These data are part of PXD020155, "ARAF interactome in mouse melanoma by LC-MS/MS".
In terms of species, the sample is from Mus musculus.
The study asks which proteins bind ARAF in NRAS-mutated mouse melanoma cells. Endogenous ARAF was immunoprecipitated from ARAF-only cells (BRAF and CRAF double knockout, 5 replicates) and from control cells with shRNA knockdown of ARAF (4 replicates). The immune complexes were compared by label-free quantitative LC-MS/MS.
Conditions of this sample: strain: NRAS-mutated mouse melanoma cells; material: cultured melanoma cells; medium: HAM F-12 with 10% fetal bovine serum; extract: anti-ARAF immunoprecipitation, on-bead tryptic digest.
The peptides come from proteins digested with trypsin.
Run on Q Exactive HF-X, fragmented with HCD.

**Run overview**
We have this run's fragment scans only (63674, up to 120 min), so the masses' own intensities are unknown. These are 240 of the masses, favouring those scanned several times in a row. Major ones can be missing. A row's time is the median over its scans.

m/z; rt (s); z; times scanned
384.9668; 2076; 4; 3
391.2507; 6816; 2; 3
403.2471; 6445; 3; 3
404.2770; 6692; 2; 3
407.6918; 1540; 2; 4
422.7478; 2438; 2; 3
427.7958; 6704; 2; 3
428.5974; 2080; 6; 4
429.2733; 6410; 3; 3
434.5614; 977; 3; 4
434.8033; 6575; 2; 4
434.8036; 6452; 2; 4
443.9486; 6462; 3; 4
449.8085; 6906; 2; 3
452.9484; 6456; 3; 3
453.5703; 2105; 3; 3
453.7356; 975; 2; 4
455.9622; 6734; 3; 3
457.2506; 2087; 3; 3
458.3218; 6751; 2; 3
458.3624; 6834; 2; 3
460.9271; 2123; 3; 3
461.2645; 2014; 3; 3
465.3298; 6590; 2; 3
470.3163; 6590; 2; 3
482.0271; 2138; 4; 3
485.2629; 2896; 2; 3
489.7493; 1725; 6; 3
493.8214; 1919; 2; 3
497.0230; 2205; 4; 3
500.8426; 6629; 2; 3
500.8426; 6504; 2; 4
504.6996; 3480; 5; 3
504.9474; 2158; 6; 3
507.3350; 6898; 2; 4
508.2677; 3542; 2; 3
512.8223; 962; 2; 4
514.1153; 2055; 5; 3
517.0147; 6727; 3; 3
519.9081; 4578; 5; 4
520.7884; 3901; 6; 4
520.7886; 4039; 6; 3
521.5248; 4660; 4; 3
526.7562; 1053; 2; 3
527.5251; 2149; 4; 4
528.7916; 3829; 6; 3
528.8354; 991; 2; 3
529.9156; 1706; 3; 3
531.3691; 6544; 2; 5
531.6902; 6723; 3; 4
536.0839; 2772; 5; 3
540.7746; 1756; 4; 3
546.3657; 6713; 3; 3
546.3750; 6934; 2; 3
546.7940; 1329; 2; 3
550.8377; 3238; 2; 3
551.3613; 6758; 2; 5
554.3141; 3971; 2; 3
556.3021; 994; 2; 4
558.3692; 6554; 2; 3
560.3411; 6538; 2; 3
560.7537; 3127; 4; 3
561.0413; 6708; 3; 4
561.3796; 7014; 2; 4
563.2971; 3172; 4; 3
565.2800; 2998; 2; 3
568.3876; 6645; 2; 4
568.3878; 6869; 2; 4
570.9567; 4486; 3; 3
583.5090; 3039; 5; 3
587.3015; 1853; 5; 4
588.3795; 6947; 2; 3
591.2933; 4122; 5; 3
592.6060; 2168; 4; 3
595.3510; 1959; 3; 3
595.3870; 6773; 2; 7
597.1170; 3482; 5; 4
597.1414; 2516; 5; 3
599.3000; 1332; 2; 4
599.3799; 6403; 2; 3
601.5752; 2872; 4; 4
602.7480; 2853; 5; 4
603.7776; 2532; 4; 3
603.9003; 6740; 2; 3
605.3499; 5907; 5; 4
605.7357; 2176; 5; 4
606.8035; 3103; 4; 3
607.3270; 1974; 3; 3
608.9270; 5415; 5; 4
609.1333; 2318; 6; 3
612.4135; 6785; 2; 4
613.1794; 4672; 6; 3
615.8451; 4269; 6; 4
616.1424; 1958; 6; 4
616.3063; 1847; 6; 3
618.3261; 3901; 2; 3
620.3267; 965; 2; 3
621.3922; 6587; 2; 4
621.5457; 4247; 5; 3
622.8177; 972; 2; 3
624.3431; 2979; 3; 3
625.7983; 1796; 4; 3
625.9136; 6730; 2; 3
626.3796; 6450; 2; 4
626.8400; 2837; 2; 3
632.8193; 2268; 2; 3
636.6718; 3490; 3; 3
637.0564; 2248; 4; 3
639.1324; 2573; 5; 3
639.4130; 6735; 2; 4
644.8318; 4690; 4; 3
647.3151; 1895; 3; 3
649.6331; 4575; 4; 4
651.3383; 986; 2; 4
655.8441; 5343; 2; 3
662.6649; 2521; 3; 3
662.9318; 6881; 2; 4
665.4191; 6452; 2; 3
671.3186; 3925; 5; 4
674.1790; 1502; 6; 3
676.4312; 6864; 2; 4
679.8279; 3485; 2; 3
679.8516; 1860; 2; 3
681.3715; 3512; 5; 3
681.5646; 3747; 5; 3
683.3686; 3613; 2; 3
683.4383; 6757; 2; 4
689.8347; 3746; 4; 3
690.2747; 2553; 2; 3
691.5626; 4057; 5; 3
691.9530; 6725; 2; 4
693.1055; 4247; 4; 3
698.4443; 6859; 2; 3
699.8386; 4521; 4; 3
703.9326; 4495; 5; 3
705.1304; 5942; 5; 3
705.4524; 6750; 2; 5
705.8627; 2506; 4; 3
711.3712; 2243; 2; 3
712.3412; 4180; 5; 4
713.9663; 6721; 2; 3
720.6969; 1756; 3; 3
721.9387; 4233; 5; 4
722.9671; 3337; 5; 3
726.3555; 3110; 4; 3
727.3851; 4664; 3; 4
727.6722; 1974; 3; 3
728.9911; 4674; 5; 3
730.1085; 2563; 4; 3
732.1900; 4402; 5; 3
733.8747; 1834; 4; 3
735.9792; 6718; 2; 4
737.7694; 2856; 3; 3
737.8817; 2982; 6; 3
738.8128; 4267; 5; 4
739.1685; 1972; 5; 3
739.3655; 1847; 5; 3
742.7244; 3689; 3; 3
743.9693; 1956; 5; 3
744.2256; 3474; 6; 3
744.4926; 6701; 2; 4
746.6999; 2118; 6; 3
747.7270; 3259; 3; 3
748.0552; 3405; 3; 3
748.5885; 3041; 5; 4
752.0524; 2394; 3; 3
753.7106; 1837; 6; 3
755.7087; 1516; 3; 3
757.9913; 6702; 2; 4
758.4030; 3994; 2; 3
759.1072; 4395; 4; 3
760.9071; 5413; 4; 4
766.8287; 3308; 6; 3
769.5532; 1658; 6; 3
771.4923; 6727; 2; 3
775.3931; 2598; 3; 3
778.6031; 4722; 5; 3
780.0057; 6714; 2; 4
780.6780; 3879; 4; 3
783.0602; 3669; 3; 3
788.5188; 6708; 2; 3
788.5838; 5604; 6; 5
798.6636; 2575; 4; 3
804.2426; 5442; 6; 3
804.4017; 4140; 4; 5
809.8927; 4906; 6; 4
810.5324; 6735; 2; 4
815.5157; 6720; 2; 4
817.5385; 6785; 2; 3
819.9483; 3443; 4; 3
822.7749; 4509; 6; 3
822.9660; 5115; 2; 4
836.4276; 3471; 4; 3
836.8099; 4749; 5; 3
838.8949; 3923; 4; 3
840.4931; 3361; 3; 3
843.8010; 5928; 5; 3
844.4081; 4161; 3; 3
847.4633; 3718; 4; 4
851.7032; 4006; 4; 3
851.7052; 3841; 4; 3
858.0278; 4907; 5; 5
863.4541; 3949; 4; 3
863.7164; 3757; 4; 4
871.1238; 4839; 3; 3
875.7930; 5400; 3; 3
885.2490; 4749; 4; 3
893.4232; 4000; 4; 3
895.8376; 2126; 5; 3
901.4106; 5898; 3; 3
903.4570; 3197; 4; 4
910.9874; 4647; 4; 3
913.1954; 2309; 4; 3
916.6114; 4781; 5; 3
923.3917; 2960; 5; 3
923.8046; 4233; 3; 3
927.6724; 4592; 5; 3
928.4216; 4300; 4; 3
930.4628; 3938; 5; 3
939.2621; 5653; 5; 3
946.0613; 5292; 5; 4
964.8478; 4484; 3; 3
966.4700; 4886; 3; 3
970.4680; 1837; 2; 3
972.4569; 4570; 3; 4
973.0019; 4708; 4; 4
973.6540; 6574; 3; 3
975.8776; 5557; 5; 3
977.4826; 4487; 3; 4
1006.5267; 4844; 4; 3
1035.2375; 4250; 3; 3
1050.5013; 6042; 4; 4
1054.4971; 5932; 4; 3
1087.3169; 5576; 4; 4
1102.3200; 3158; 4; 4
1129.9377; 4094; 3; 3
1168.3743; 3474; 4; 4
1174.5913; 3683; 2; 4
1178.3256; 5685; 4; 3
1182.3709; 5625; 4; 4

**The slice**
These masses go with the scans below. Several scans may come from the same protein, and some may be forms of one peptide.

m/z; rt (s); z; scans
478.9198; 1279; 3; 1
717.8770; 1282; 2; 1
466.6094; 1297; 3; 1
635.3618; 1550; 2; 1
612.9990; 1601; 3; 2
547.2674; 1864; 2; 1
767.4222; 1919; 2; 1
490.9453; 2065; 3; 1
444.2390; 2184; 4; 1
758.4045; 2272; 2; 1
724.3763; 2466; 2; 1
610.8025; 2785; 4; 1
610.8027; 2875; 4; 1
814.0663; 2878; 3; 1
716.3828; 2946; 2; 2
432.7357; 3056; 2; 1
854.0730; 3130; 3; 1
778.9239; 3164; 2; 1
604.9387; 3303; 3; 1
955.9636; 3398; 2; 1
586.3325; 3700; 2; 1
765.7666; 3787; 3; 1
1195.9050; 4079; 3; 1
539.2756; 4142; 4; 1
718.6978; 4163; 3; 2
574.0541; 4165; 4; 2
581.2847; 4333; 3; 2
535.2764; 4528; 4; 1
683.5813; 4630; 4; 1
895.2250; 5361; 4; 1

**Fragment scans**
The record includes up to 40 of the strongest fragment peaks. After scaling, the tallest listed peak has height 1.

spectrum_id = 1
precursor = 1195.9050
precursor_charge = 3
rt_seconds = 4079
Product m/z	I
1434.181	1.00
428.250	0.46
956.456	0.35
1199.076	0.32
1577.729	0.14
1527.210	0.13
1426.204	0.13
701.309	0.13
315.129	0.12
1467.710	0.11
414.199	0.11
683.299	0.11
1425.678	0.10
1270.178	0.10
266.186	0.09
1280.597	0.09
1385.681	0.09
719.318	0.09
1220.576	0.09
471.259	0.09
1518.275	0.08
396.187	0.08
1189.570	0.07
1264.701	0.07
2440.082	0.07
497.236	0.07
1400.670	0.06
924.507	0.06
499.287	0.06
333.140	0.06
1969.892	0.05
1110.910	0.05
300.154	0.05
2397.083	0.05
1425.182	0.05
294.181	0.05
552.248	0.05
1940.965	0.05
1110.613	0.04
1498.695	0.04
Matched peaks: 315.129 b4-H2O | 333.140 b4 | 414.199 b5-H2O | 428.250 y4 | 471.259 PPLY internal | 499.287 y5 | 701.309 b8-H2O | 719.318 b8 | 1189.570 b12 | 1199.076 y25^2+ | 1280.597 y26^2+ | 1385.681 y28^2+ | 1425.182 y29-H2O^2+ | 1425.678 y29-NH3^2+ | 1434.181 y29^2+ | 1467.710 y15 | 1498.695 y30^2+ | 1527.210 y31^2+ | 1577.729 y32^2+
Suggested sequence: SSASVTGEPPLYPTGSDSSRAAPGSGTSTFSFAPPSK (high)
Protein: Nuclear pore complex protein Nup214 (Nup214, Q80U93)

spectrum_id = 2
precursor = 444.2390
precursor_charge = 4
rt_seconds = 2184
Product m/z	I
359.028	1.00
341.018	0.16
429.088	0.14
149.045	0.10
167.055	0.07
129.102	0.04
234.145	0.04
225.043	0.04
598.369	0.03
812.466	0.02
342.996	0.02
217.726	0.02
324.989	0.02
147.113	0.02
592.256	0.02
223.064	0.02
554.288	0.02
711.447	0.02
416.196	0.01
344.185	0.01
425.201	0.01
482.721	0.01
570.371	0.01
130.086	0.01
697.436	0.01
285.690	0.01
Matched peaks: 129.102 y1-H2O | 130.086 y1-NH3 | 147.113 y1 | 234.145 y2 | 416.196 y7-H2O^2+ | 425.201 y7^2+ | 554.288 y15^3+ | 570.371 a6 | 592.256 y5 | 598.369 b6 | 711.447 b7
Suggested sequence: LGIRSALVDEKDQDSK (high)
Protein: Glutaredoxin-related protein 5, mitochondrial (Glrx5, Q80Y14)

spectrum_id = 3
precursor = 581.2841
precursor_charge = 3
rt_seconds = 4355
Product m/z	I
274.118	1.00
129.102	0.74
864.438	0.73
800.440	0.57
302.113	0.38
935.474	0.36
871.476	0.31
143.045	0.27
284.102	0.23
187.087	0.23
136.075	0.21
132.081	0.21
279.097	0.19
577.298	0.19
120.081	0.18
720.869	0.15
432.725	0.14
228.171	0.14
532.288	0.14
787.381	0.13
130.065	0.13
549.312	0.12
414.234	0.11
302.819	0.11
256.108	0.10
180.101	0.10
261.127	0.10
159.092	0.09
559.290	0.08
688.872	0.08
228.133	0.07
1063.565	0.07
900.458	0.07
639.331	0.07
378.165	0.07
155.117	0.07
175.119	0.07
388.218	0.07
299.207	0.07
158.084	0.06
Matched peaks: 120.081 Imm-F | 136.075 Imm-Y | 159.092 Imm-W | 175.119 y1 | 228.133 NI internal | 228.171 VK internal | 274.118 a2 | 279.097 YD internal | 284.102 b2-H2O | 299.207 VKA internal | 302.113 b2 | 378.165 YDV internal | 414.234 DVKA internal | 432.725 y7^2+ | 532.288 y9^2+ | 549.312 y4 | 639.331 y11^2+ | 688.872 y12-CH4SO^2+ | 720.869 y12^2+ | 800.440 y7-CH4SO | 864.438 y7 | 871.476 y8-CH4SO | 935.474 y8 | 1063.565 y9
Suggested sequence: DWYDVKAPAM[Oxidation]FNIR (very high)
Protein: Small ribosomal subunit protein eS1 (Rps3a, P97351)

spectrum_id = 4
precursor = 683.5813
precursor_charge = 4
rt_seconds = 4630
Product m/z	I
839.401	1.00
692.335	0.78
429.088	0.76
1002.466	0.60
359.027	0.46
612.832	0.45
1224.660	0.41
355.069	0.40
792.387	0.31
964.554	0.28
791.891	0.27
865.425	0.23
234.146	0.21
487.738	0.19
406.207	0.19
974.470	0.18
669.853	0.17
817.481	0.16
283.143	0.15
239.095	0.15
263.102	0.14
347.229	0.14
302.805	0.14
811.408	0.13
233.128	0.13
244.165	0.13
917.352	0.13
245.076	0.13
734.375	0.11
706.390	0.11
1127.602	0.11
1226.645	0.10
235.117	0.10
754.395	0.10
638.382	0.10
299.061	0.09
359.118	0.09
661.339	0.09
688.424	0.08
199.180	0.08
Matched peaks: 234.146 y2 | 245.076 DE internal | 263.102 DF internal | 347.229 y3 | 359.118 DEN internal | 612.832 y10^2+ | 661.339 y11-NH3^2+ | 669.853 y11^2+ | 688.424 y6 | 692.335 b6 | 734.375 y12^2+ | 791.891 y13^2+ | 792.387 y13^2+ 13C | 811.408 a7 | 817.481 y7 | 839.401 b7 | 865.425 y14^2+ | 964.554 y8 | 974.470 a8 | 1002.466 b8 | 1127.602 y9 | 1224.660 y10
Suggested sequence: SGYRIDFYFDENPYFENKVLSK (very high)
Protein: Protein SET (Set, Q9EQU5)

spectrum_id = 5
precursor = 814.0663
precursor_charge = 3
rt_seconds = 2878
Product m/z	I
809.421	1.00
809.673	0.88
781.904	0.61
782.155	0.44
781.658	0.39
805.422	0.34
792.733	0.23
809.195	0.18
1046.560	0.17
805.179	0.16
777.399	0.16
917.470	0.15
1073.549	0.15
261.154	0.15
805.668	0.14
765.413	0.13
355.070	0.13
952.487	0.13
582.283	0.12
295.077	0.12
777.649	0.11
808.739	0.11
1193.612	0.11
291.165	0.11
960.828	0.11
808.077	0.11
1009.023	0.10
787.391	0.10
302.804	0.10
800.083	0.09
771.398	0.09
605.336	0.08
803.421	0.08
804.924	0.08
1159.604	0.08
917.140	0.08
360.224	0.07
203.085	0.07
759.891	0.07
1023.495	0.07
Matched peaks: 261.154 y2 | 295.077 b2 | 360.224 y3 | 808.077 prec-H2O^3+ | 952.487 y16^2+ | 1009.023 y17^2+ | 1073.549 y18^2+ | 1159.604 y10
Suggested sequence: M[Oxidation]M[Oxidation]EIMTREVQTNDLKEVVNK (high)
Protein: Small ribosomal subunit protein eS1 (Rps3a, P97351)
Probable second peptide in the scan: RATYIGPSTVFGSSGK (2+, m/z 814.43): 291.165 y3 | 582.283 y6 | 605.336 b5 | 1023.495 y11 | 1046.560 b10 | 1193.612 b11

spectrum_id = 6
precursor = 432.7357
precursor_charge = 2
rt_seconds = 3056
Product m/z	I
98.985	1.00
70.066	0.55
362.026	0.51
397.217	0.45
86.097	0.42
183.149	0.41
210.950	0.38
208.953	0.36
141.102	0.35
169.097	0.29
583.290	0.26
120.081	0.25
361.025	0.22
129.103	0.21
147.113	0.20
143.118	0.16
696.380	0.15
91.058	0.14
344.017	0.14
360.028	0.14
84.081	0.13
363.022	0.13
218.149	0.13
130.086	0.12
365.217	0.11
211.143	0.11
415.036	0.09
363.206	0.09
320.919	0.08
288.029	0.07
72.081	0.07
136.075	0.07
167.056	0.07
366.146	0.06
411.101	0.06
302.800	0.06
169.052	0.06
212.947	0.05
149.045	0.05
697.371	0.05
Matched peaks: 70.066 Imm-P | 84.081 Imm-K-NH3 | 86.097 Imm-L/I | 120.081 Imm-F | 129.103 y1-H2O | 130.086 y1-NH3 | 141.102 a2 | 147.113 y1 | 169.097 b2 | 218.149 y2 | 365.217 y3 | 366.146 SMF internal | 397.217 y7^2+ | 583.290 y5 | 696.380 y6
Suggested sequence: APLSMFAK (very high)
Protein: Transcription initiation factor TFIID subunit 2 (Taf2, B9EJX5)

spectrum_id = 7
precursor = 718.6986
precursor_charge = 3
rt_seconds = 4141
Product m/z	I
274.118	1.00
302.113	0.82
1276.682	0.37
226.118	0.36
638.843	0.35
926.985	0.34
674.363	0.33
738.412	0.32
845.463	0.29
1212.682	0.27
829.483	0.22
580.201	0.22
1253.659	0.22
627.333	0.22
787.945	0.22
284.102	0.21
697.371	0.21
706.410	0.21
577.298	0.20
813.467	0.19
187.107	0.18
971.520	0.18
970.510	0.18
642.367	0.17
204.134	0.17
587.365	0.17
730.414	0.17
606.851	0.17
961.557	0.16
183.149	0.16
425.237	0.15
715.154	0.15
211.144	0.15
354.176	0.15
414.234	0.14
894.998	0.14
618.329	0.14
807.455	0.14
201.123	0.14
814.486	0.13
Relative to scan 3, the neutral mass is about 412.24 Da heavier. Shared peaks include scan 3's b2. Shifted by that mass, divided by the ion's charge: that scan's y1 to 587.365 (y5 here), y4 to 961.557 (y8 here), y7 to 1276.682 (y11 here), y7^2+ to 638.843 (y11^2+ here), y9^2+ to 738.412 (y13^2+ here).
Matched peaks: 187.107 y2-NH3 | 204.134 y2 | 274.118 a2 | 284.102 b2-H2O | 302.113 b2 | 414.234 y4-NH3 | 580.201 b4 | 587.365 y5 | 618.329 y16^3+ | 638.843 y11^2+ | 642.367 y12-CH4SO^2+ | 674.363 y12^2+ | 706.410 y13-CH4SO^2+ | 738.412 y13^2+ | 787.945 y14^2+ | 814.486 y7 | 845.463 y15^2+ | 926.985 y16^2+ | 961.557 y8 | 1212.682 y11-CH4SO | 1276.682 y11
Suggested sequence: DWYDVKAPAM[Oxidation]FNIRNIGK (very high)
Protein: Small ribosomal subunit protein eS1 (Rps3a, P97351)

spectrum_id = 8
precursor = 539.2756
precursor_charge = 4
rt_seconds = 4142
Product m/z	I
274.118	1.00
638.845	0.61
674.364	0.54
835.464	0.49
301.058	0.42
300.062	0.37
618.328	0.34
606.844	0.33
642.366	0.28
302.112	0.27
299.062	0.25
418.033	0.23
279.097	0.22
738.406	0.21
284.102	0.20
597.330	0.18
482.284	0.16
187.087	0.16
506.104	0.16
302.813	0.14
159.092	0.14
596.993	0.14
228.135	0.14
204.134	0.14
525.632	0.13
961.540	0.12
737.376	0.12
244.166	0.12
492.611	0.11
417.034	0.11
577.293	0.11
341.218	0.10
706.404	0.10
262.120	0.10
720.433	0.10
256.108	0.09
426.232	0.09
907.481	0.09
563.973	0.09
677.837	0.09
Same neutral mass as scan 7, at another charge and at about the same time. Recurring here: scan 7's b2, y2, y11^2+, y12^2+, y13^2+ and y16^3+.
Matched peaks: 159.092 Imm-W | 204.134 y2 | 228.135 NI internal | 262.120 FN internal | 274.118 a2 | 279.097 YD internal | 284.102 b2-H2O | 302.112 b2 | 426.232 y11^3+ | 492.611 y13^3+ | 525.632 y14^3+ | 563.973 y15^3+ | 606.844 y11-CH4SO^2+ | 618.328 y16^3+ | 638.845 y11^2+ | 642.366 y12-CH4SO^2+ | 674.364 y12^2+ | 738.406 y13^2+
Suggested sequence: DWYDVKAPAM[Oxidation]FNIRNIGK (high)
Protein: Small ribosomal subunit protein eS1 (Rps3a, P97351)

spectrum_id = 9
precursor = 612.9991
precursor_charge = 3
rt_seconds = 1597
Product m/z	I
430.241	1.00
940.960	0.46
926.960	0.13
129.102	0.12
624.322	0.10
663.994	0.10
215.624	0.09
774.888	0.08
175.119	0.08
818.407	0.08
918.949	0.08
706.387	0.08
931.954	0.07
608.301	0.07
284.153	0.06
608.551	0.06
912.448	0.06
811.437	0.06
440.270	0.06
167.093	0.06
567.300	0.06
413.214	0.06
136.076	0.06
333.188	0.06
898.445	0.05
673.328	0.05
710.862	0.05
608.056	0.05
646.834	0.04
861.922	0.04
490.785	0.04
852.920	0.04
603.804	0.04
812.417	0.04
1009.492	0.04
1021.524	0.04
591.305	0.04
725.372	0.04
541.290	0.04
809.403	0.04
Matched peaks: 175.119 y1 | 440.270 y7^2+ | 541.290 y14^3+ | 811.437 y14^2+
Suggested sequence: KSPFNGPTEPRPPTRR (low)
Protein: Transcription factor p65 (Rela, Q04207), if the peptide is right

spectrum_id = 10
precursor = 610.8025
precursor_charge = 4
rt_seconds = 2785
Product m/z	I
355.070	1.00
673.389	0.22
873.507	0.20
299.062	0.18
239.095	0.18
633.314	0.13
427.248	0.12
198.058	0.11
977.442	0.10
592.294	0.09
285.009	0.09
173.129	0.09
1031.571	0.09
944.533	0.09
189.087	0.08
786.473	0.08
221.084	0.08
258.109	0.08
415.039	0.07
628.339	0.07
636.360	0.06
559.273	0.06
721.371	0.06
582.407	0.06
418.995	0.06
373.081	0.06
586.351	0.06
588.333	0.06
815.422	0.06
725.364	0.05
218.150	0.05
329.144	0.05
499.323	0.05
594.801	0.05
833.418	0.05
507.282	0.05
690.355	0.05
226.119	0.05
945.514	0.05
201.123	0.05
Matched peaks: 588.333 y5 | 594.801 prec-CH4SO^4+ | 721.371 y18^3+ | 944.533 y8
Suggested sequence: M[Oxidation]MEIM[Oxidation]TREVQTNDLKEVVNK (very low) / M[Oxidation]M[Oxidation]EIMTREVQTNDLKEVVNK (very low) / MM[Oxidation]EIM[Oxidation]TREVQTNDLKEVVNK (very low)
The fragments leave the site open.
Protein: Small ribosomal subunit protein eS1 (Rps3a, P97351), if the peptide is right

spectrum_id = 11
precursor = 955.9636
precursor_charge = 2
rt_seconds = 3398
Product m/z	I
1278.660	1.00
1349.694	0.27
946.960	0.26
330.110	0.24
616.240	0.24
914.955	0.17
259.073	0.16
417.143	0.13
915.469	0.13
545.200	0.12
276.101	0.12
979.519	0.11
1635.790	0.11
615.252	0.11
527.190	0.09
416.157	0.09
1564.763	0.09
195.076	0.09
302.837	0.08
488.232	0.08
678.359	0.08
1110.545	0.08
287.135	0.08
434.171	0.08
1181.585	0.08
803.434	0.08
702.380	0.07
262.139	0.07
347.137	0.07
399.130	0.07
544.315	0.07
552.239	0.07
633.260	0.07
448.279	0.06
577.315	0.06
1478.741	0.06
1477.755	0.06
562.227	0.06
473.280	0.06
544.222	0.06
Matched peaks: 259.073 b2-NH3 | 276.101 b2 | 287.135 ASQ internal | 330.110 b3-NH3 | 347.137 b3 | 416.157 b4-H2O | 417.143 b4-NH3 | 434.171 b4 | 448.279 y4 | 544.222 b5-H2O | 545.200 b5-NH3 | 562.227 b5 | 577.315 y5 | 615.252 b6-H2O | 616.240 b6-NH3 | 633.260 b6 | 678.359 y6 | 946.960 prec-H2O^2+ | 979.519 y9 | 1181.585 y11 | 1278.660 y12 | 1349.694 y13 | 1477.755 y14 | 1564.763 y15
Suggested sequence: QM[Oxidation]ASQAPAMSTLTESTLK (very high)
Protein: Nuclear pore complex protein Nup214 (Nup214, Q80U93)

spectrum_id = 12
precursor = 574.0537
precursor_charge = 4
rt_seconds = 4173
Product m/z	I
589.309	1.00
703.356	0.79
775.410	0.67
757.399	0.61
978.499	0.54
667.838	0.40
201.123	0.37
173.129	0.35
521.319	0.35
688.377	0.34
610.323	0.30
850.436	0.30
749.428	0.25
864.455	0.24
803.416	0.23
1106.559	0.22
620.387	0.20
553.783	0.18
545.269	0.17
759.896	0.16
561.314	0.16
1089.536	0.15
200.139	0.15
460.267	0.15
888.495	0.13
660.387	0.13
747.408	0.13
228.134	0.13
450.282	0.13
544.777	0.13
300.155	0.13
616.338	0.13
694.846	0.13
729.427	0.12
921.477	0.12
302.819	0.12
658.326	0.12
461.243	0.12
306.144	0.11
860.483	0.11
Matched peaks: 173.129 SL-CO internal | 201.123 SL internal | 300.155 LAD internal | 450.282 y3 | 460.267 b4 | 521.319 y4 | 544.777 y9-H2O^2+ | 545.269 y9-NH3^2+ | 553.783 y9^2+ | 561.314 a5 | 589.309 b5 | 610.323 y10^2+ | 620.387 y5 | 667.838 y11^2+ | 688.377 b6 | 694.846 y12-NH3^2+ | 703.356 y12^2+ | 749.428 y6 | 757.399 b7-H2O | 759.896 y13^2+ | 775.410 b7 | 803.416 y14^2+ | 864.455 y7 | 888.495 b8 | 978.499 y8 | 1089.536 y9-NH3 | 1106.559 y9
Suggested sequence: GRVFEVSLADLQNDEVAFRK (very high)
Protein: Small ribosomal subunit protein eS1 (Rps3a, P97351)

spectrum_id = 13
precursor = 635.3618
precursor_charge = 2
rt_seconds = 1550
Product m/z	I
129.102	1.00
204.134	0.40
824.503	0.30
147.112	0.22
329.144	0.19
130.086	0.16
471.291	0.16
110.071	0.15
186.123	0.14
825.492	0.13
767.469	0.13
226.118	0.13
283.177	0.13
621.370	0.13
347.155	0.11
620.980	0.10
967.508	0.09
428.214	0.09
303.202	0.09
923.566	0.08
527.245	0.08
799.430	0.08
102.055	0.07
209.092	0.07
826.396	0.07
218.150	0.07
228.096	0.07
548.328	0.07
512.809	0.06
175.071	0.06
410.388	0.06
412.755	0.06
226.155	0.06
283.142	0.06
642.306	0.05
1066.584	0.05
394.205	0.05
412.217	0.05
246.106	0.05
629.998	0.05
Matched peaks: 129.102 y1-H2O | 130.086 y1-NH3 | 147.112 y1 | 175.071 b2 | 186.123 y2-H2O | 204.134 y2 | 226.155 PK internal | 228.096 b3-H2O | 246.106 b3 | 283.177 GPK internal | 303.202 y3 | 329.144 b4-H2O | 347.155 b4 | 412.755 y9^2+ | 428.214 b5-H2O | 471.291 y5 | 512.809 y11^2+ | 548.328 y12^2+ | 767.469 y8 | 799.430 b9 | 824.503 y9 | 923.566 y10 | 1066.584 b12
Suggested sequence: SSATVGPKAPAVGK (very high)
Protein: Histone H2AX (H2ax, P27661)

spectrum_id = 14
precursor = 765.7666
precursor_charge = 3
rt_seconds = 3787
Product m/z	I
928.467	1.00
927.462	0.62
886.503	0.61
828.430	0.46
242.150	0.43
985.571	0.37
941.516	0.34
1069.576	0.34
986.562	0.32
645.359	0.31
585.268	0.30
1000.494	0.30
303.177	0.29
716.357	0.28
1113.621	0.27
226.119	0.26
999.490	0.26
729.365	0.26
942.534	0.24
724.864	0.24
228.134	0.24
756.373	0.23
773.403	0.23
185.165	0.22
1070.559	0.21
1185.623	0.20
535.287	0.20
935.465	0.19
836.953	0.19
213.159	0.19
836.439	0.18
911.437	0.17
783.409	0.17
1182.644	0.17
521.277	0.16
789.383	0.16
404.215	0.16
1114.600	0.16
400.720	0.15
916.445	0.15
Matched peaks: 404.215 y3 | 535.287 b9^2+ | 645.359 y5 | 729.365 b6 | 773.403 y6 | 828.430 b7 | 886.503 y7 | 941.516 b8 | 985.571 y8 | 1069.576 b9 | 1113.621 y9 | 1182.644 b10
Suggested sequence: SQRTQQVLQLQVLQLQQEK (very high)
Protein: Leucine zipper putative tumor suppressor 1 (Lzts1, P60853)

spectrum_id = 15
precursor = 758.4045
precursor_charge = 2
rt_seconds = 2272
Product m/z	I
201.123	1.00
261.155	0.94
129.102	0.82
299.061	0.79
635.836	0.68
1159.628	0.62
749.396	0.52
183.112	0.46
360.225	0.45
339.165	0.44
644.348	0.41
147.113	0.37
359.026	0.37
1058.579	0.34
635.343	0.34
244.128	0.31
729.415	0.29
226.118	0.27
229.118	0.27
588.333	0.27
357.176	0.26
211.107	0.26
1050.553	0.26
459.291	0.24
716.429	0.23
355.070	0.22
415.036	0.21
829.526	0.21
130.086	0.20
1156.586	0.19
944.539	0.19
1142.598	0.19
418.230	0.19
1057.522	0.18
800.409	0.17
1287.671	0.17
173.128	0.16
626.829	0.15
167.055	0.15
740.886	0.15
Against scan 5, the neutral mass is about 924.38 Da lighter. Shared peaks include that scan's y2, y3 and y10.
Matched peaks: 129.102 y1-H2O | 130.086 y1-NH3 | 147.113 y1 | 201.123 a2 | 211.107 b2-H2O | 229.118 b2 | 244.128 y2-NH3 | 261.155 y2 | 339.165 b3-H2O | 357.176 b3 | 360.225 y3 | 459.291 y4 | 588.333 y5 | 635.343 y11-H2O^2+ | 635.836 y11-NH3^2+ | 644.348 y11^2+ | 716.429 y6 | 749.396 prec-H2O^2+ | 944.539 y8 | 1057.522 b9 | 1058.579 y9 | 1142.598 y10-NH3 | 1156.586 b10 | 1159.628 y10
Suggested sequence: EVQTNDLKEVVNK (very high)
Protein: Small ribosomal subunit protein eS1 (Rps3a, P97351)

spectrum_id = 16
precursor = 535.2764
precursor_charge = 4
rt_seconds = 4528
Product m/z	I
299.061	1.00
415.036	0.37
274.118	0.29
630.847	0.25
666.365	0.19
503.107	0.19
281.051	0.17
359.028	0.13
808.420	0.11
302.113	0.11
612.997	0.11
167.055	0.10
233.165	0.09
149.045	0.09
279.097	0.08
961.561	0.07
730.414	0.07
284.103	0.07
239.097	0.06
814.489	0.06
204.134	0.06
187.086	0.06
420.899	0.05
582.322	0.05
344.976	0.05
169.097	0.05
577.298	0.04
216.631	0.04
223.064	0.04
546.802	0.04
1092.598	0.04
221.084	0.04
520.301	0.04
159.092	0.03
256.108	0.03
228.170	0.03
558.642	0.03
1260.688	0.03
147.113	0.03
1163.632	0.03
Compared with scan 8, this peptide measures about 16.00 Da lighter. The peaks in common include that scan's b2 and y2. Shifted by that mass, divided by the ion's charge: that scan's y11^2+ to 630.847, y11^3+ to 420.899, y12^2+ to 666.365, y13^2+ to 730.414, y14^3+ to 520.301.
Matched peaks: 147.113 y1 | 159.092 Imm-W | 204.134 y2 | 274.118 a2 | 284.103 b2-H2O | 302.113 b2 | 420.899 y11^3+ | 520.301 y14^3+ | 546.802 y9^2+ | 558.642 y15^3+ | 582.322 y10^2+ | 612.997 y16^3+ | 630.847 y11^2+ | 666.365 y12^2+ | 730.414 y13^2+ | 814.489 y7 | 961.561 y8 | 1092.598 y9 | 1163.632 y10 | 1260.688 y11
Suggested sequence: DWYDVKAPAMFNIRNIGK (very high)
Protein: Small ribosomal subunit protein eS1 (Rps3a, P97351)

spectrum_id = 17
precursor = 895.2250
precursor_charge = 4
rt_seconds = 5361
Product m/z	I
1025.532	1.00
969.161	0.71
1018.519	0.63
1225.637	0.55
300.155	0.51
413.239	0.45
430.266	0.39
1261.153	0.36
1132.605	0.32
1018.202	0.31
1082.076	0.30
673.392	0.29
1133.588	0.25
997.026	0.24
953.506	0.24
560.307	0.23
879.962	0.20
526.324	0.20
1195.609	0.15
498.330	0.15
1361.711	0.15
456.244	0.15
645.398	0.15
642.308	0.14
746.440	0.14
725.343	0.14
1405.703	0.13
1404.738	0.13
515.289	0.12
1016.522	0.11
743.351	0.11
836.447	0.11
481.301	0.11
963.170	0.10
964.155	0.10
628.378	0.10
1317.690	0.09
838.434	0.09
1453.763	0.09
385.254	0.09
Matched peaks: 300.155 b3 | 413.239 b4 | 430.266 y4 | 456.244 PSSLA internal | 498.330 a5 | 526.324 b5 | 645.398 a6 | 673.392 b6 | 746.440 y7 | 836.447 y16^2+ | 879.962 y17^2+ | 953.506 y18^2+ | 969.161 y29^3+ | 997.026 y19^2+ | 1016.522 y20-H2O^2+ | 1018.202 y30^3+ | 1025.532 y20^2+ | 1082.076 y21^2+ | 1132.605 y22^2+ | 1225.637 y24^2+ | 1261.153 y25^2+ | 1317.690 y26^2+ | 1404.738 y28^2+
Suggested sequence: LGELLFPSSLAGETLGSFSGLRVGQAEDSTKPVSK (very high)
Protein: Nuclear pore complex protein Nup214 (Nup214, Q80U93)

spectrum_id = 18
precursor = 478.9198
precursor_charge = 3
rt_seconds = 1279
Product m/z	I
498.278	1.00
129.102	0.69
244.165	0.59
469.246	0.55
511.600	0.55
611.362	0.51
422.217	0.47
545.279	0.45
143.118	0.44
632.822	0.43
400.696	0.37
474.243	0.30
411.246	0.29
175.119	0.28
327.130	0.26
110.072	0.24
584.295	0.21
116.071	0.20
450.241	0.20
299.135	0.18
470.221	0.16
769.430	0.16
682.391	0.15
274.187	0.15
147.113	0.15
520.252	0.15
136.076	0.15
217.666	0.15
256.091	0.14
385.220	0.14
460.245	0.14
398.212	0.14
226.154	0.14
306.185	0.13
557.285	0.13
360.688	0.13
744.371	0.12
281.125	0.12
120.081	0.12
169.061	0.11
Matched peaks: 110.072 Imm-H | 143.118 a2 | 175.119 y1 | 398.212 y9^2+ | 422.217 y13^3+ | 470.221 PKED internal | 474.243 y6 | 520.252 y11^2+ | 545.279 y7 | 584.295 y12^2+ | 632.822 y13^2+
Suggested sequence: AVPKEDIHAGGGGAR (very high)
Protein: Heterogeneous nuclear ribonucleoprotein A0 (Hnrnpa0, Q9CX86)
Probable second peptide in the scan: EGSALSHVR (2+, m/z 478.25): 274.187 y2 | 411.246 y3 | 498.278 y4 | 611.362 y5 | 769.430 y7

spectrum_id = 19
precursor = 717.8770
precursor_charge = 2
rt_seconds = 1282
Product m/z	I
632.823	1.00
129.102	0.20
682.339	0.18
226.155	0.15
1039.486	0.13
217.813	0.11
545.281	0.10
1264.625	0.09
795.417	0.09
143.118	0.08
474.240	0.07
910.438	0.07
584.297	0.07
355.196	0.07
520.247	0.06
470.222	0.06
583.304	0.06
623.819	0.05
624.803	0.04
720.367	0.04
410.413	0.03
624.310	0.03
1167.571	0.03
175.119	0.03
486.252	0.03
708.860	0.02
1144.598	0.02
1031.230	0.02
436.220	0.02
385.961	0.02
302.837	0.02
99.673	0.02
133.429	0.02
Same neutral mass as scan 18, at another charge and at about the same time. Shared peaks include that scan's y1, y6, y7, y11^2+, y12^2+ and y13^2+.
Matched peaks: 143.118 a2 | 175.119 y1 | 226.155 PK internal | 355.196 PKE internal | 470.222 PKED internal | 474.240 y6 | 486.252 KEDI internal | 520.247 y11^2+ | 545.281 y7 | 583.304 PKEDI internal | 584.297 y12^2+ | 623.819 y13-H2O^2+ | 624.310 y13-NH3^2+ | 632.823 y13^2+ | 682.339 y8 | 708.860 prec-H2O^2+ | 720.367 PKEDIH internal | 795.417 y9 | 910.438 y10 | 1039.486 y11 | 1167.571 y12 | 1264.625 y13
Suggested sequence: AVPKEDIHAGGGGAR (very high)
Protein: Heterogeneous nuclear ribonucleoprotein A0 (Hnrnpa0, Q9CX86)

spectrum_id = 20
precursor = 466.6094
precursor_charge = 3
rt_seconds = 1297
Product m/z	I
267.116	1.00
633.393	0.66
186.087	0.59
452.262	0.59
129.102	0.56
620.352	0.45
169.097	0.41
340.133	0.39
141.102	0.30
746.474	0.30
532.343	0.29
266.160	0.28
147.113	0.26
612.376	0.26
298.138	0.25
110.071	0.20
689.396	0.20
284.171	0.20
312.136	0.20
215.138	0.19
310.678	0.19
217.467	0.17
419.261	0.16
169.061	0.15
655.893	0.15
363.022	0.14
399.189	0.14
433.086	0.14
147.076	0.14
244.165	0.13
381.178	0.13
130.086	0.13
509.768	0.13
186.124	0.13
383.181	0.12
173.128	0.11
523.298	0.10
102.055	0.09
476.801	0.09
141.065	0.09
Compared with scan 13, this peptide measures about 128.10 Da heavier. Shared peaks include that scan's y1. Moved by the same mass, divided by the ion's charge: that scan's y9^2+ to 476.801 (y10^2+ here), y12^2+ to 612.376 (y13^2+ here).
Matched peaks: 129.102 y1-H2O | 130.086 y1-NH3 | 147.076 a2 | 147.113 y1 | 476.801 y10^2+ | 612.376 y13^2+ | 655.893 y14^2+
Suggested sequence: SSATVGPKAPAVGKK (high)
Protein: Histone H2AX (H2ax, P27661)

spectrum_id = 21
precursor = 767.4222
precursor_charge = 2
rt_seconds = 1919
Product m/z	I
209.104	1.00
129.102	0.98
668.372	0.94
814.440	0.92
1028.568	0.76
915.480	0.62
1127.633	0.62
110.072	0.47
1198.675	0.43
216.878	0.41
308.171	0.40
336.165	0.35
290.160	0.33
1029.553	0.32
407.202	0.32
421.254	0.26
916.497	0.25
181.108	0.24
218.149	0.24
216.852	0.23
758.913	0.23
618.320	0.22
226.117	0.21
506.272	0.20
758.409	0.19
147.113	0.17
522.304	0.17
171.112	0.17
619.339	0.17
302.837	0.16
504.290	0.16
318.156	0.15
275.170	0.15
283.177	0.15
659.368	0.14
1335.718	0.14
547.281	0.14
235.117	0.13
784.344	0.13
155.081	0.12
Matched peaks: 110.072 Imm-H | 129.102 y1-H2O | 147.113 y1 | 171.112 a2 | 181.108 HA-CO internal | 209.104 HA internal | 218.149 y2 | 235.117 PH internal | 308.171 a3 | 318.156 b3-H2O | 336.165 b3 | 407.202 b4 | 421.254 HAVL internal | 506.272 b5 | 547.281 y5 | 618.320 y6 | 659.368 y13-H2O^2+ | 668.372 y13^2+ | 758.409 prec-H2O^2+ | 758.913 prec-NH3^2+ | 814.440 y8 | 915.480 y9 | 1028.568 y10 | 1127.633 y11 | 1198.675 y12 | 1335.718 y13
Suggested sequence: TPHAVLTPVANSQAK (very high)
Protein: Nuclear pore complex protein Nup214 (Nup214, Q80U93)

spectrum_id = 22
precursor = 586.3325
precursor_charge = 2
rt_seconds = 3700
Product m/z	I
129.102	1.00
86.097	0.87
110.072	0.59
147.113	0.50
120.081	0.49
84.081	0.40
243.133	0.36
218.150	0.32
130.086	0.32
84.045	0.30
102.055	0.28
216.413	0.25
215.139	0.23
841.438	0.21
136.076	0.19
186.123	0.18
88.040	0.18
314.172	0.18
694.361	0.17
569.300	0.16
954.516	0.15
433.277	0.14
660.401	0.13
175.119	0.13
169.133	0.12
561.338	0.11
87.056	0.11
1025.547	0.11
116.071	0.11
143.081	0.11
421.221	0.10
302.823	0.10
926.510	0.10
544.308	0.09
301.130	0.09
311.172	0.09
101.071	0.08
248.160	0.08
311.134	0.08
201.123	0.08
Matched peaks: 84.045 a1 | 84.081 Imm-K-NH3 | 86.097 Imm-L/I | 87.056 Imm-N | 101.071 Imm-Q | 120.081 Imm-F | 129.102 y1-H2O | 130.086 y1-NH3 | 147.113 y1 | 201.123 y2-NH3 | 218.150 y2 | 311.134 b3 | 421.221 b7^2+ | 694.361 b6 | 841.438 b7 | 954.516 b8 | 1025.547 b9
Suggested sequence: [Gln->pyro-Glu]-QAQLRNFLAK (very high)
Protein: Nuclear pore complex protein Nup214 (Nup214, Q80U93)

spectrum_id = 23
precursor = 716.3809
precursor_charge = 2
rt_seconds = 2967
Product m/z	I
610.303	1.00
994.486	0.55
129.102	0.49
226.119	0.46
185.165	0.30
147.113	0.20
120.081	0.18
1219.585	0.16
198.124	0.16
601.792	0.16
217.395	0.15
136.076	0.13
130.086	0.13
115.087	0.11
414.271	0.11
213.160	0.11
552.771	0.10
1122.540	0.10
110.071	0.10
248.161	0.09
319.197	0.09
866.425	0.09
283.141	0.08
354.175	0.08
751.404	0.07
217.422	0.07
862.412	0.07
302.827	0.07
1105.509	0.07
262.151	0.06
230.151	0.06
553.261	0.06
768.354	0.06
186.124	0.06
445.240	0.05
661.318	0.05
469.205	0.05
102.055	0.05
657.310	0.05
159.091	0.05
Matched peaks: 129.102 y1-H2O | 130.086 y1-NH3 | 147.113 y1 | 185.165 a2 | 198.124 PQ-CO internal | 213.160 b2 | 226.119 PQ internal | 230.151 y2-H2O | 248.161 y2 | 283.141 PQG internal | 319.197 y3 | 354.175 PQGA internal | 414.271 y4-H2O | 469.205 PQGAD internal | 552.771 y11-H2O^2+ | 553.261 y11-NH3^2+ | 601.792 y12-NH3^2+ | 610.303 y12^2+ | 751.404 y7 | 866.425 y8 | 994.486 y10 | 1105.509 y11-NH3 | 1122.540 y11 | 1219.585 y12
Suggested sequence: VIPQGADSTMLATK (very high)
Protein: Nuclear pore complex protein Nup214 (Nup214, Q80U93)

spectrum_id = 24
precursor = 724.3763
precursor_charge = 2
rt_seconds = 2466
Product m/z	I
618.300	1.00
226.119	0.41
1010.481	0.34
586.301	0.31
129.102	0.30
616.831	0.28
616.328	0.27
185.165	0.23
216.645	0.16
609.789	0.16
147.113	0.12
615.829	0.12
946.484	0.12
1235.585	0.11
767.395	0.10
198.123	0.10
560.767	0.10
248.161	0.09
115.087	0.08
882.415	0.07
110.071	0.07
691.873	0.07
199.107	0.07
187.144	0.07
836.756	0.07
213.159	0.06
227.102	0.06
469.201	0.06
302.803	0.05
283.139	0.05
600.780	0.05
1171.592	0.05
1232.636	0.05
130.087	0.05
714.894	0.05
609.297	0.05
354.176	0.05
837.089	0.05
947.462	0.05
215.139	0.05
Against scan 23, the neutral mass is about 15.99 Da heavier. The peaks in common include that scan's b2, y1 and y2. Shifted by that mass, divided by the ion's charge: scan 23's y7 to 767.395, y8 to 882.415, y10 to 1010.481, y12 to 1235.585, y12^2+ to 618.300.
Matched peaks: 129.102 y1-H2O | 130.087 y1-NH3 | 147.113 y1 | 185.165 a2 | 198.123 PQ-CO internal | 213.159 b2 | 226.119 PQ internal | 248.161 y2 | 283.139 PQG internal | 354.176 PQGA internal | 469.201 PQGAD internal | 560.767 y11-H2O^2+ | 586.301 y12-CH4SO^2+ | 609.297 y12-H2O^2+ | 609.789 y12-NH3^2+ | 618.300 y12^2+ | 767.395 y7 | 882.415 y8 | 946.484 y10-CH4SO | 1010.481 y10 | 1171.592 y12-CH4SO | 1235.585 y12
Suggested sequence: VIPQGADSTM[Oxidation]LATK (high)
Protein: Nuclear pore complex protein Nup214 (Nup214, Q80U93)

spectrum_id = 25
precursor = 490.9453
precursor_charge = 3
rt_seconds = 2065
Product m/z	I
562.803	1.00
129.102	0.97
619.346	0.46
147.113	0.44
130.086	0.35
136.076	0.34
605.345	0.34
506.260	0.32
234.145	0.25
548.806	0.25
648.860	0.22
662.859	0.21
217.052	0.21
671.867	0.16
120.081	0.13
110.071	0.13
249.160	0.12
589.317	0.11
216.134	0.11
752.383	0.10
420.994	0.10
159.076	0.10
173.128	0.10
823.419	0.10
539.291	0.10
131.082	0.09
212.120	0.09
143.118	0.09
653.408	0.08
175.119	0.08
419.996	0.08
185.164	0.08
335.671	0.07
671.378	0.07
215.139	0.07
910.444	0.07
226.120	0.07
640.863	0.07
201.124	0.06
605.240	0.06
Matched peaks: 129.102 y1-H2O | 130.086 y1-NH3 | 147.113 y1 | 173.128 IS-CO internal | 201.124 IS internal | 216.134 y2-H2O | 234.145 y2 | 335.671 b6^2+ | 506.260 b9^2+ | 562.803 b10^2+ | 619.346 b11^2+ | 662.859 b12^2+
Suggested sequence: GGRENRMPILISK (high)
Protein: Beta-2-syntrophin (Sntb2, Q61235)

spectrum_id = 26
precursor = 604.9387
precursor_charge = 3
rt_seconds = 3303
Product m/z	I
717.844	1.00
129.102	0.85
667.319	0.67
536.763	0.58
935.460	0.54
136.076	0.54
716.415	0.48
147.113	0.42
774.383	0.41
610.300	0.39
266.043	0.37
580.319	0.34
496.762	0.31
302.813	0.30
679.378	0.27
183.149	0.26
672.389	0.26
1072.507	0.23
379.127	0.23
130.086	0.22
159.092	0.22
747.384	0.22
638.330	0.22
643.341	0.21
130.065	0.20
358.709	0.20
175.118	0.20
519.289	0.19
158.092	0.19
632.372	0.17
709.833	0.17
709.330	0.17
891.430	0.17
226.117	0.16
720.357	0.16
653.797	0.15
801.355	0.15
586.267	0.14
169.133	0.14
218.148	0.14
Matched peaks: 129.102 y1-H2O | 130.086 y1-NH3 | 147.113 y1 | 266.043 b2 | 379.127 b3 | 519.289 y4 | 536.763 y9^2+ | 610.300 y10^2+ | 632.372 y5 | 667.319 y11^2+ | 709.330 y12-NH3^2+ | 709.833 y12-NH3^2+ 13C | 717.844 y12^2+ | 774.383 y13^2+ | 935.460 y8 | 1072.507 y9
Suggested sequence: NC[Trioxidation]LTNFHGMDLTRDK (high)
Protein: Small ribosomal subunit protein eS1 (Rps3a, P97351)

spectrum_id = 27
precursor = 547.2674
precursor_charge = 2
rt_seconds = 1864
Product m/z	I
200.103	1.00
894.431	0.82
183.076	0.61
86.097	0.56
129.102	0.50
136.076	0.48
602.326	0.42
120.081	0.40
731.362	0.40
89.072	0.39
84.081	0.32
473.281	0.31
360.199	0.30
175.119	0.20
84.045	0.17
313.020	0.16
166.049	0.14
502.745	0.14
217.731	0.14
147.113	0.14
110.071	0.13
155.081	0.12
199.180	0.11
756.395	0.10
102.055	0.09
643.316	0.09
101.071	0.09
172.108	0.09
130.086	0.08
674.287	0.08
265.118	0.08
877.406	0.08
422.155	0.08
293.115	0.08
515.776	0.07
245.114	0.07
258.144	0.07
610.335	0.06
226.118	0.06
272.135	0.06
Matched peaks: 84.045 Imm-E-H2O | 86.097 Imm-L/I | 101.071 Imm-Q | 102.055 Imm-E | 136.076 Imm-Y | 172.108 a2 | 175.119 y1 | 183.076 b2-NH3 | 200.103 b2 | 265.118 YE-CO internal | 272.135 y2-NH3 | 293.115 YE internal | 360.199 y3 | 422.155 YEE internal | 473.281 y4 | 502.745 y8-H2O^2+ | 602.326 y5 | 731.362 y6 | 877.406 y7-NH3 | 894.431 y7
Suggested sequence: AQYEEIANR (very high)
Protein: Keratin, type II cytoskeletal 5 (KRT5, P13647, Homo sapiens) (or a close relative), a common contaminant

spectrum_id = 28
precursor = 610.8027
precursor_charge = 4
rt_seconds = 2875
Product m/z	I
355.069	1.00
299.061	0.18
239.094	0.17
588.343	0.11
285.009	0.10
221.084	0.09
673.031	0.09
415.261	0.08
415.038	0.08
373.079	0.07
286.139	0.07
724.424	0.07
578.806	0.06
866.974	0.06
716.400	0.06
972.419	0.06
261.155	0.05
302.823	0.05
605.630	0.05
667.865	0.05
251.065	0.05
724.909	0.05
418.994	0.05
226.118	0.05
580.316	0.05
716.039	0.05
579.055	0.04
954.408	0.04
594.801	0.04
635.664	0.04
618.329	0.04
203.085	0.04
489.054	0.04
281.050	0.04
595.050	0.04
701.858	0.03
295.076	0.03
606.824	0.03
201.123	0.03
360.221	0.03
The same neutral mass as scan 5, at another charge and at about the same time. Shared peaks include that scan's b2, y2 and y3.
Matched peaks: 261.155 y2 | 295.076 b2 | 360.221 y3 | 415.261 y7^2+ | 580.316 y10^2+ | 588.343 y5 | 594.801 prec-CH4SO^4+ | 595.050 prec-CH4SO^4+ 13C | 673.031 y17^3+ | 716.039 y18^3+
Suggested sequence: M[Oxidation]M[Oxidation]EIMTREVQTNDLKEVVNK (moderate) / M[Oxidation]MEIM[Oxidation]TREVQTNDLKEVVNK (very low) / MM[Oxidation]EIM[Oxidation]TREVQTNDLKEVVNK (very low)
The fragments leave the site open.
Protein: Small ribosomal subunit protein eS1 (Rps3a, P97351)

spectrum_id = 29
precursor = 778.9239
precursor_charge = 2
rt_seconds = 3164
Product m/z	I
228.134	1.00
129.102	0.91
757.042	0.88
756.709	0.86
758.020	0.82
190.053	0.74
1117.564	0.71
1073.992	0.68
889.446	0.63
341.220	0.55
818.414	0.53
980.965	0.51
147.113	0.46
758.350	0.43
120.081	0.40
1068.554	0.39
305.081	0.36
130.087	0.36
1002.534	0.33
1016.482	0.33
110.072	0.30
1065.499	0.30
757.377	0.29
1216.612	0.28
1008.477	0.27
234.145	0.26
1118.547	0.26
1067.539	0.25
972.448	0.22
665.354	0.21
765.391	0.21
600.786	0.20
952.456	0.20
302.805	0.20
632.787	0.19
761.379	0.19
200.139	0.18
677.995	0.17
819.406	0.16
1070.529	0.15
Matched peaks: 129.102 y1-H2O | 130.087 y1-NH3 | 147.113 y1 | 200.139 a2 | 228.134 b2 | 341.220 b3 | 665.354 y12^2+ | 761.379 y6 | 818.414 y7 | 889.446 y8 | 1002.534 y9 | 1117.564 y10 | 1216.612 y11
Suggested sequence: LNLVDLAGSERQNK (very high)
Protein: Kinesin-like protein KIF3C (Kif3c, O35066)

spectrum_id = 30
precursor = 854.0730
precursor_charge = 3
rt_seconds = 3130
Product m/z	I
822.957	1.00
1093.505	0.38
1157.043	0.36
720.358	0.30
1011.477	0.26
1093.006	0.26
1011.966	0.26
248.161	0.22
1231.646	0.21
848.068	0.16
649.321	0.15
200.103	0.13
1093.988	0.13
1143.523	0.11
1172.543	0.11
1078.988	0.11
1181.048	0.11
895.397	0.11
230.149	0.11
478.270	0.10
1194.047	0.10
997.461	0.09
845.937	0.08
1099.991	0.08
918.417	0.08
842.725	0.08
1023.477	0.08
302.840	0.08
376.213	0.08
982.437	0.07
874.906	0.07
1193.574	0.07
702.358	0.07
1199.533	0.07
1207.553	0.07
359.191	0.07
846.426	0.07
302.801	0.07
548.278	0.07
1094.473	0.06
Matched peaks: 200.103 b2 | 230.149 y2-H2O | 248.161 y2 | 359.191 y3-NH3 | 376.213 y3 | 848.068 prec-H2O^3+ | 874.906 b15^2+ | 918.417 b16^2+ | 1011.477 b17^2+ | 1093.006 b18^2+ | 1093.505 b18^2+ 13C | 1157.043 b19^2+ | 1172.543 y19-NH3^2+ | 1181.048 y19^2+ | 1207.553 b20^2+
Suggested sequence: AQYEEIANRSRTEAESWYQTK (high)
Protein: Keratin, type II cytoskeletal 5 (KRT5, P13647, Homo sapiens) (or a close relative), a common contaminant

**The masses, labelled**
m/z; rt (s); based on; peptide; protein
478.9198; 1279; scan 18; AVPKEDIHAGGGGAR; Hnrnpa0
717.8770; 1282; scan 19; AVPKEDIHAGGGGAR; Hnrnpa0
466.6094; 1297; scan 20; SSATVGPKAPAVGKK; H2ax
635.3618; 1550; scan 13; SSATVGPKAPAVGK; H2ax
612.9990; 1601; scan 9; KSPFNGPTEPRPPTRR (uncertain); Rela, if the peptide is right
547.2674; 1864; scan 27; AQYEEIANR; KRT5 of Homo sapiens (or a close relative), a contaminant
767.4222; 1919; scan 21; TPHAVLTPVANSQAK; Nup214
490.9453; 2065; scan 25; GGRENRMPILISK; Sntb2
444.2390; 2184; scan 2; LGIRSALVDEKDQDSK; Glrx5
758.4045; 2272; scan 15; EVQTNDLKEVVNK; Rps3a
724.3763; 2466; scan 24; VIPQGADSTM[Oxidation]LATK; Nup214
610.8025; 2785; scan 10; M[Oxidation]MEIM[Oxidation]TREVQTNDLKEVVNK (only a guess); Rps3a, if the peptide is right
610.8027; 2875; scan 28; M[Oxidation]M[Oxidation]EIMTREVQTNDLKEVVNK (site uncertain); Rps3a
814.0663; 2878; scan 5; M[Oxidation]M[Oxidation]EIMTREVQTNDLKEVVNK; Rps3a
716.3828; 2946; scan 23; VIPQGADSTMLATK; Nup214
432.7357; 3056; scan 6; APLSMFAK; Taf2
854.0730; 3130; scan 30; AQYEEIANRSRTEAESWYQTK; KRT5 of Homo sapiens (or a close relative), a contaminant
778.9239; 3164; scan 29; LNLVDLAGSERQNK; Kif3c
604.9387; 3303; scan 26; NC[Trioxidation]LTNFHGMDLTRDK; Rps3a
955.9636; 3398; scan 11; QM[Oxidation]ASQAPAMSTLTESTLK; Nup214
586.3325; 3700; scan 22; [Gln->pyro-Glu]-QAQLRNFLAK; Nup214
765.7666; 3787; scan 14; SQRTQQVLQLQVLQLQQEK; Lzts1
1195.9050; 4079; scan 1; SSASVTGEPPLYPTGSDSSRAAPGSGTSTFSFAPPSK; Nup214
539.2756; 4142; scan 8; DWYDVKAPAM[Oxidation]FNIRNIGK; Rps3a
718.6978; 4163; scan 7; DWYDVKAPAM[Oxidation]FNIRNIGK; Rps3a
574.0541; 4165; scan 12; GRVFEVSLADLQNDEVAFRK; Rps3a
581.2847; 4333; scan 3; DWYDVKAPAM[Oxidation]FNIR; Rps3a
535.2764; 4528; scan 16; DWYDVKAPAMFNIRNIGK; Rps3a
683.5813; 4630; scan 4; SGYRIDFYFDENPYFENKVLSK; Set
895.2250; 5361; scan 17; LGELLFPSSLAGETLGSFSGLRVGQAEDSTKPVSK; Nup214

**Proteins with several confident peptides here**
- Scans 1, 11, 17, 21, 22, 23 and 24: 6 peptides of Nuclear pore complex protein Nup214 (Nup214, Q80U93). These scans cover residues 489-525, 934-943, 1066-1079, 1106-1123, 1156-1170 and 1329-1363 of its 2085 residues.
- Scans 3, 5, 7, 8, 12, 15, 16, 26 and 28: 6 peptides of Small ribosomal subunit protein eS1 (Rps3a, P97351). These scans cover residues 29-46, 64-83, 95-109 and 168-187 of its 264 residues. Scan 10 may belong here too.
- Scans 13 and 20: 2 peptides of Histone H2AX (H2ax, P27661). These scans cover residues 121-135 of its 143 residues.
- Scans 27 and 30: 2 peptides of Keratin, type II cytoskeletal 5 (KRT5, P13647, Homo sapiens), a common contaminant. These scans cover residues 344-364 of its 590 residues.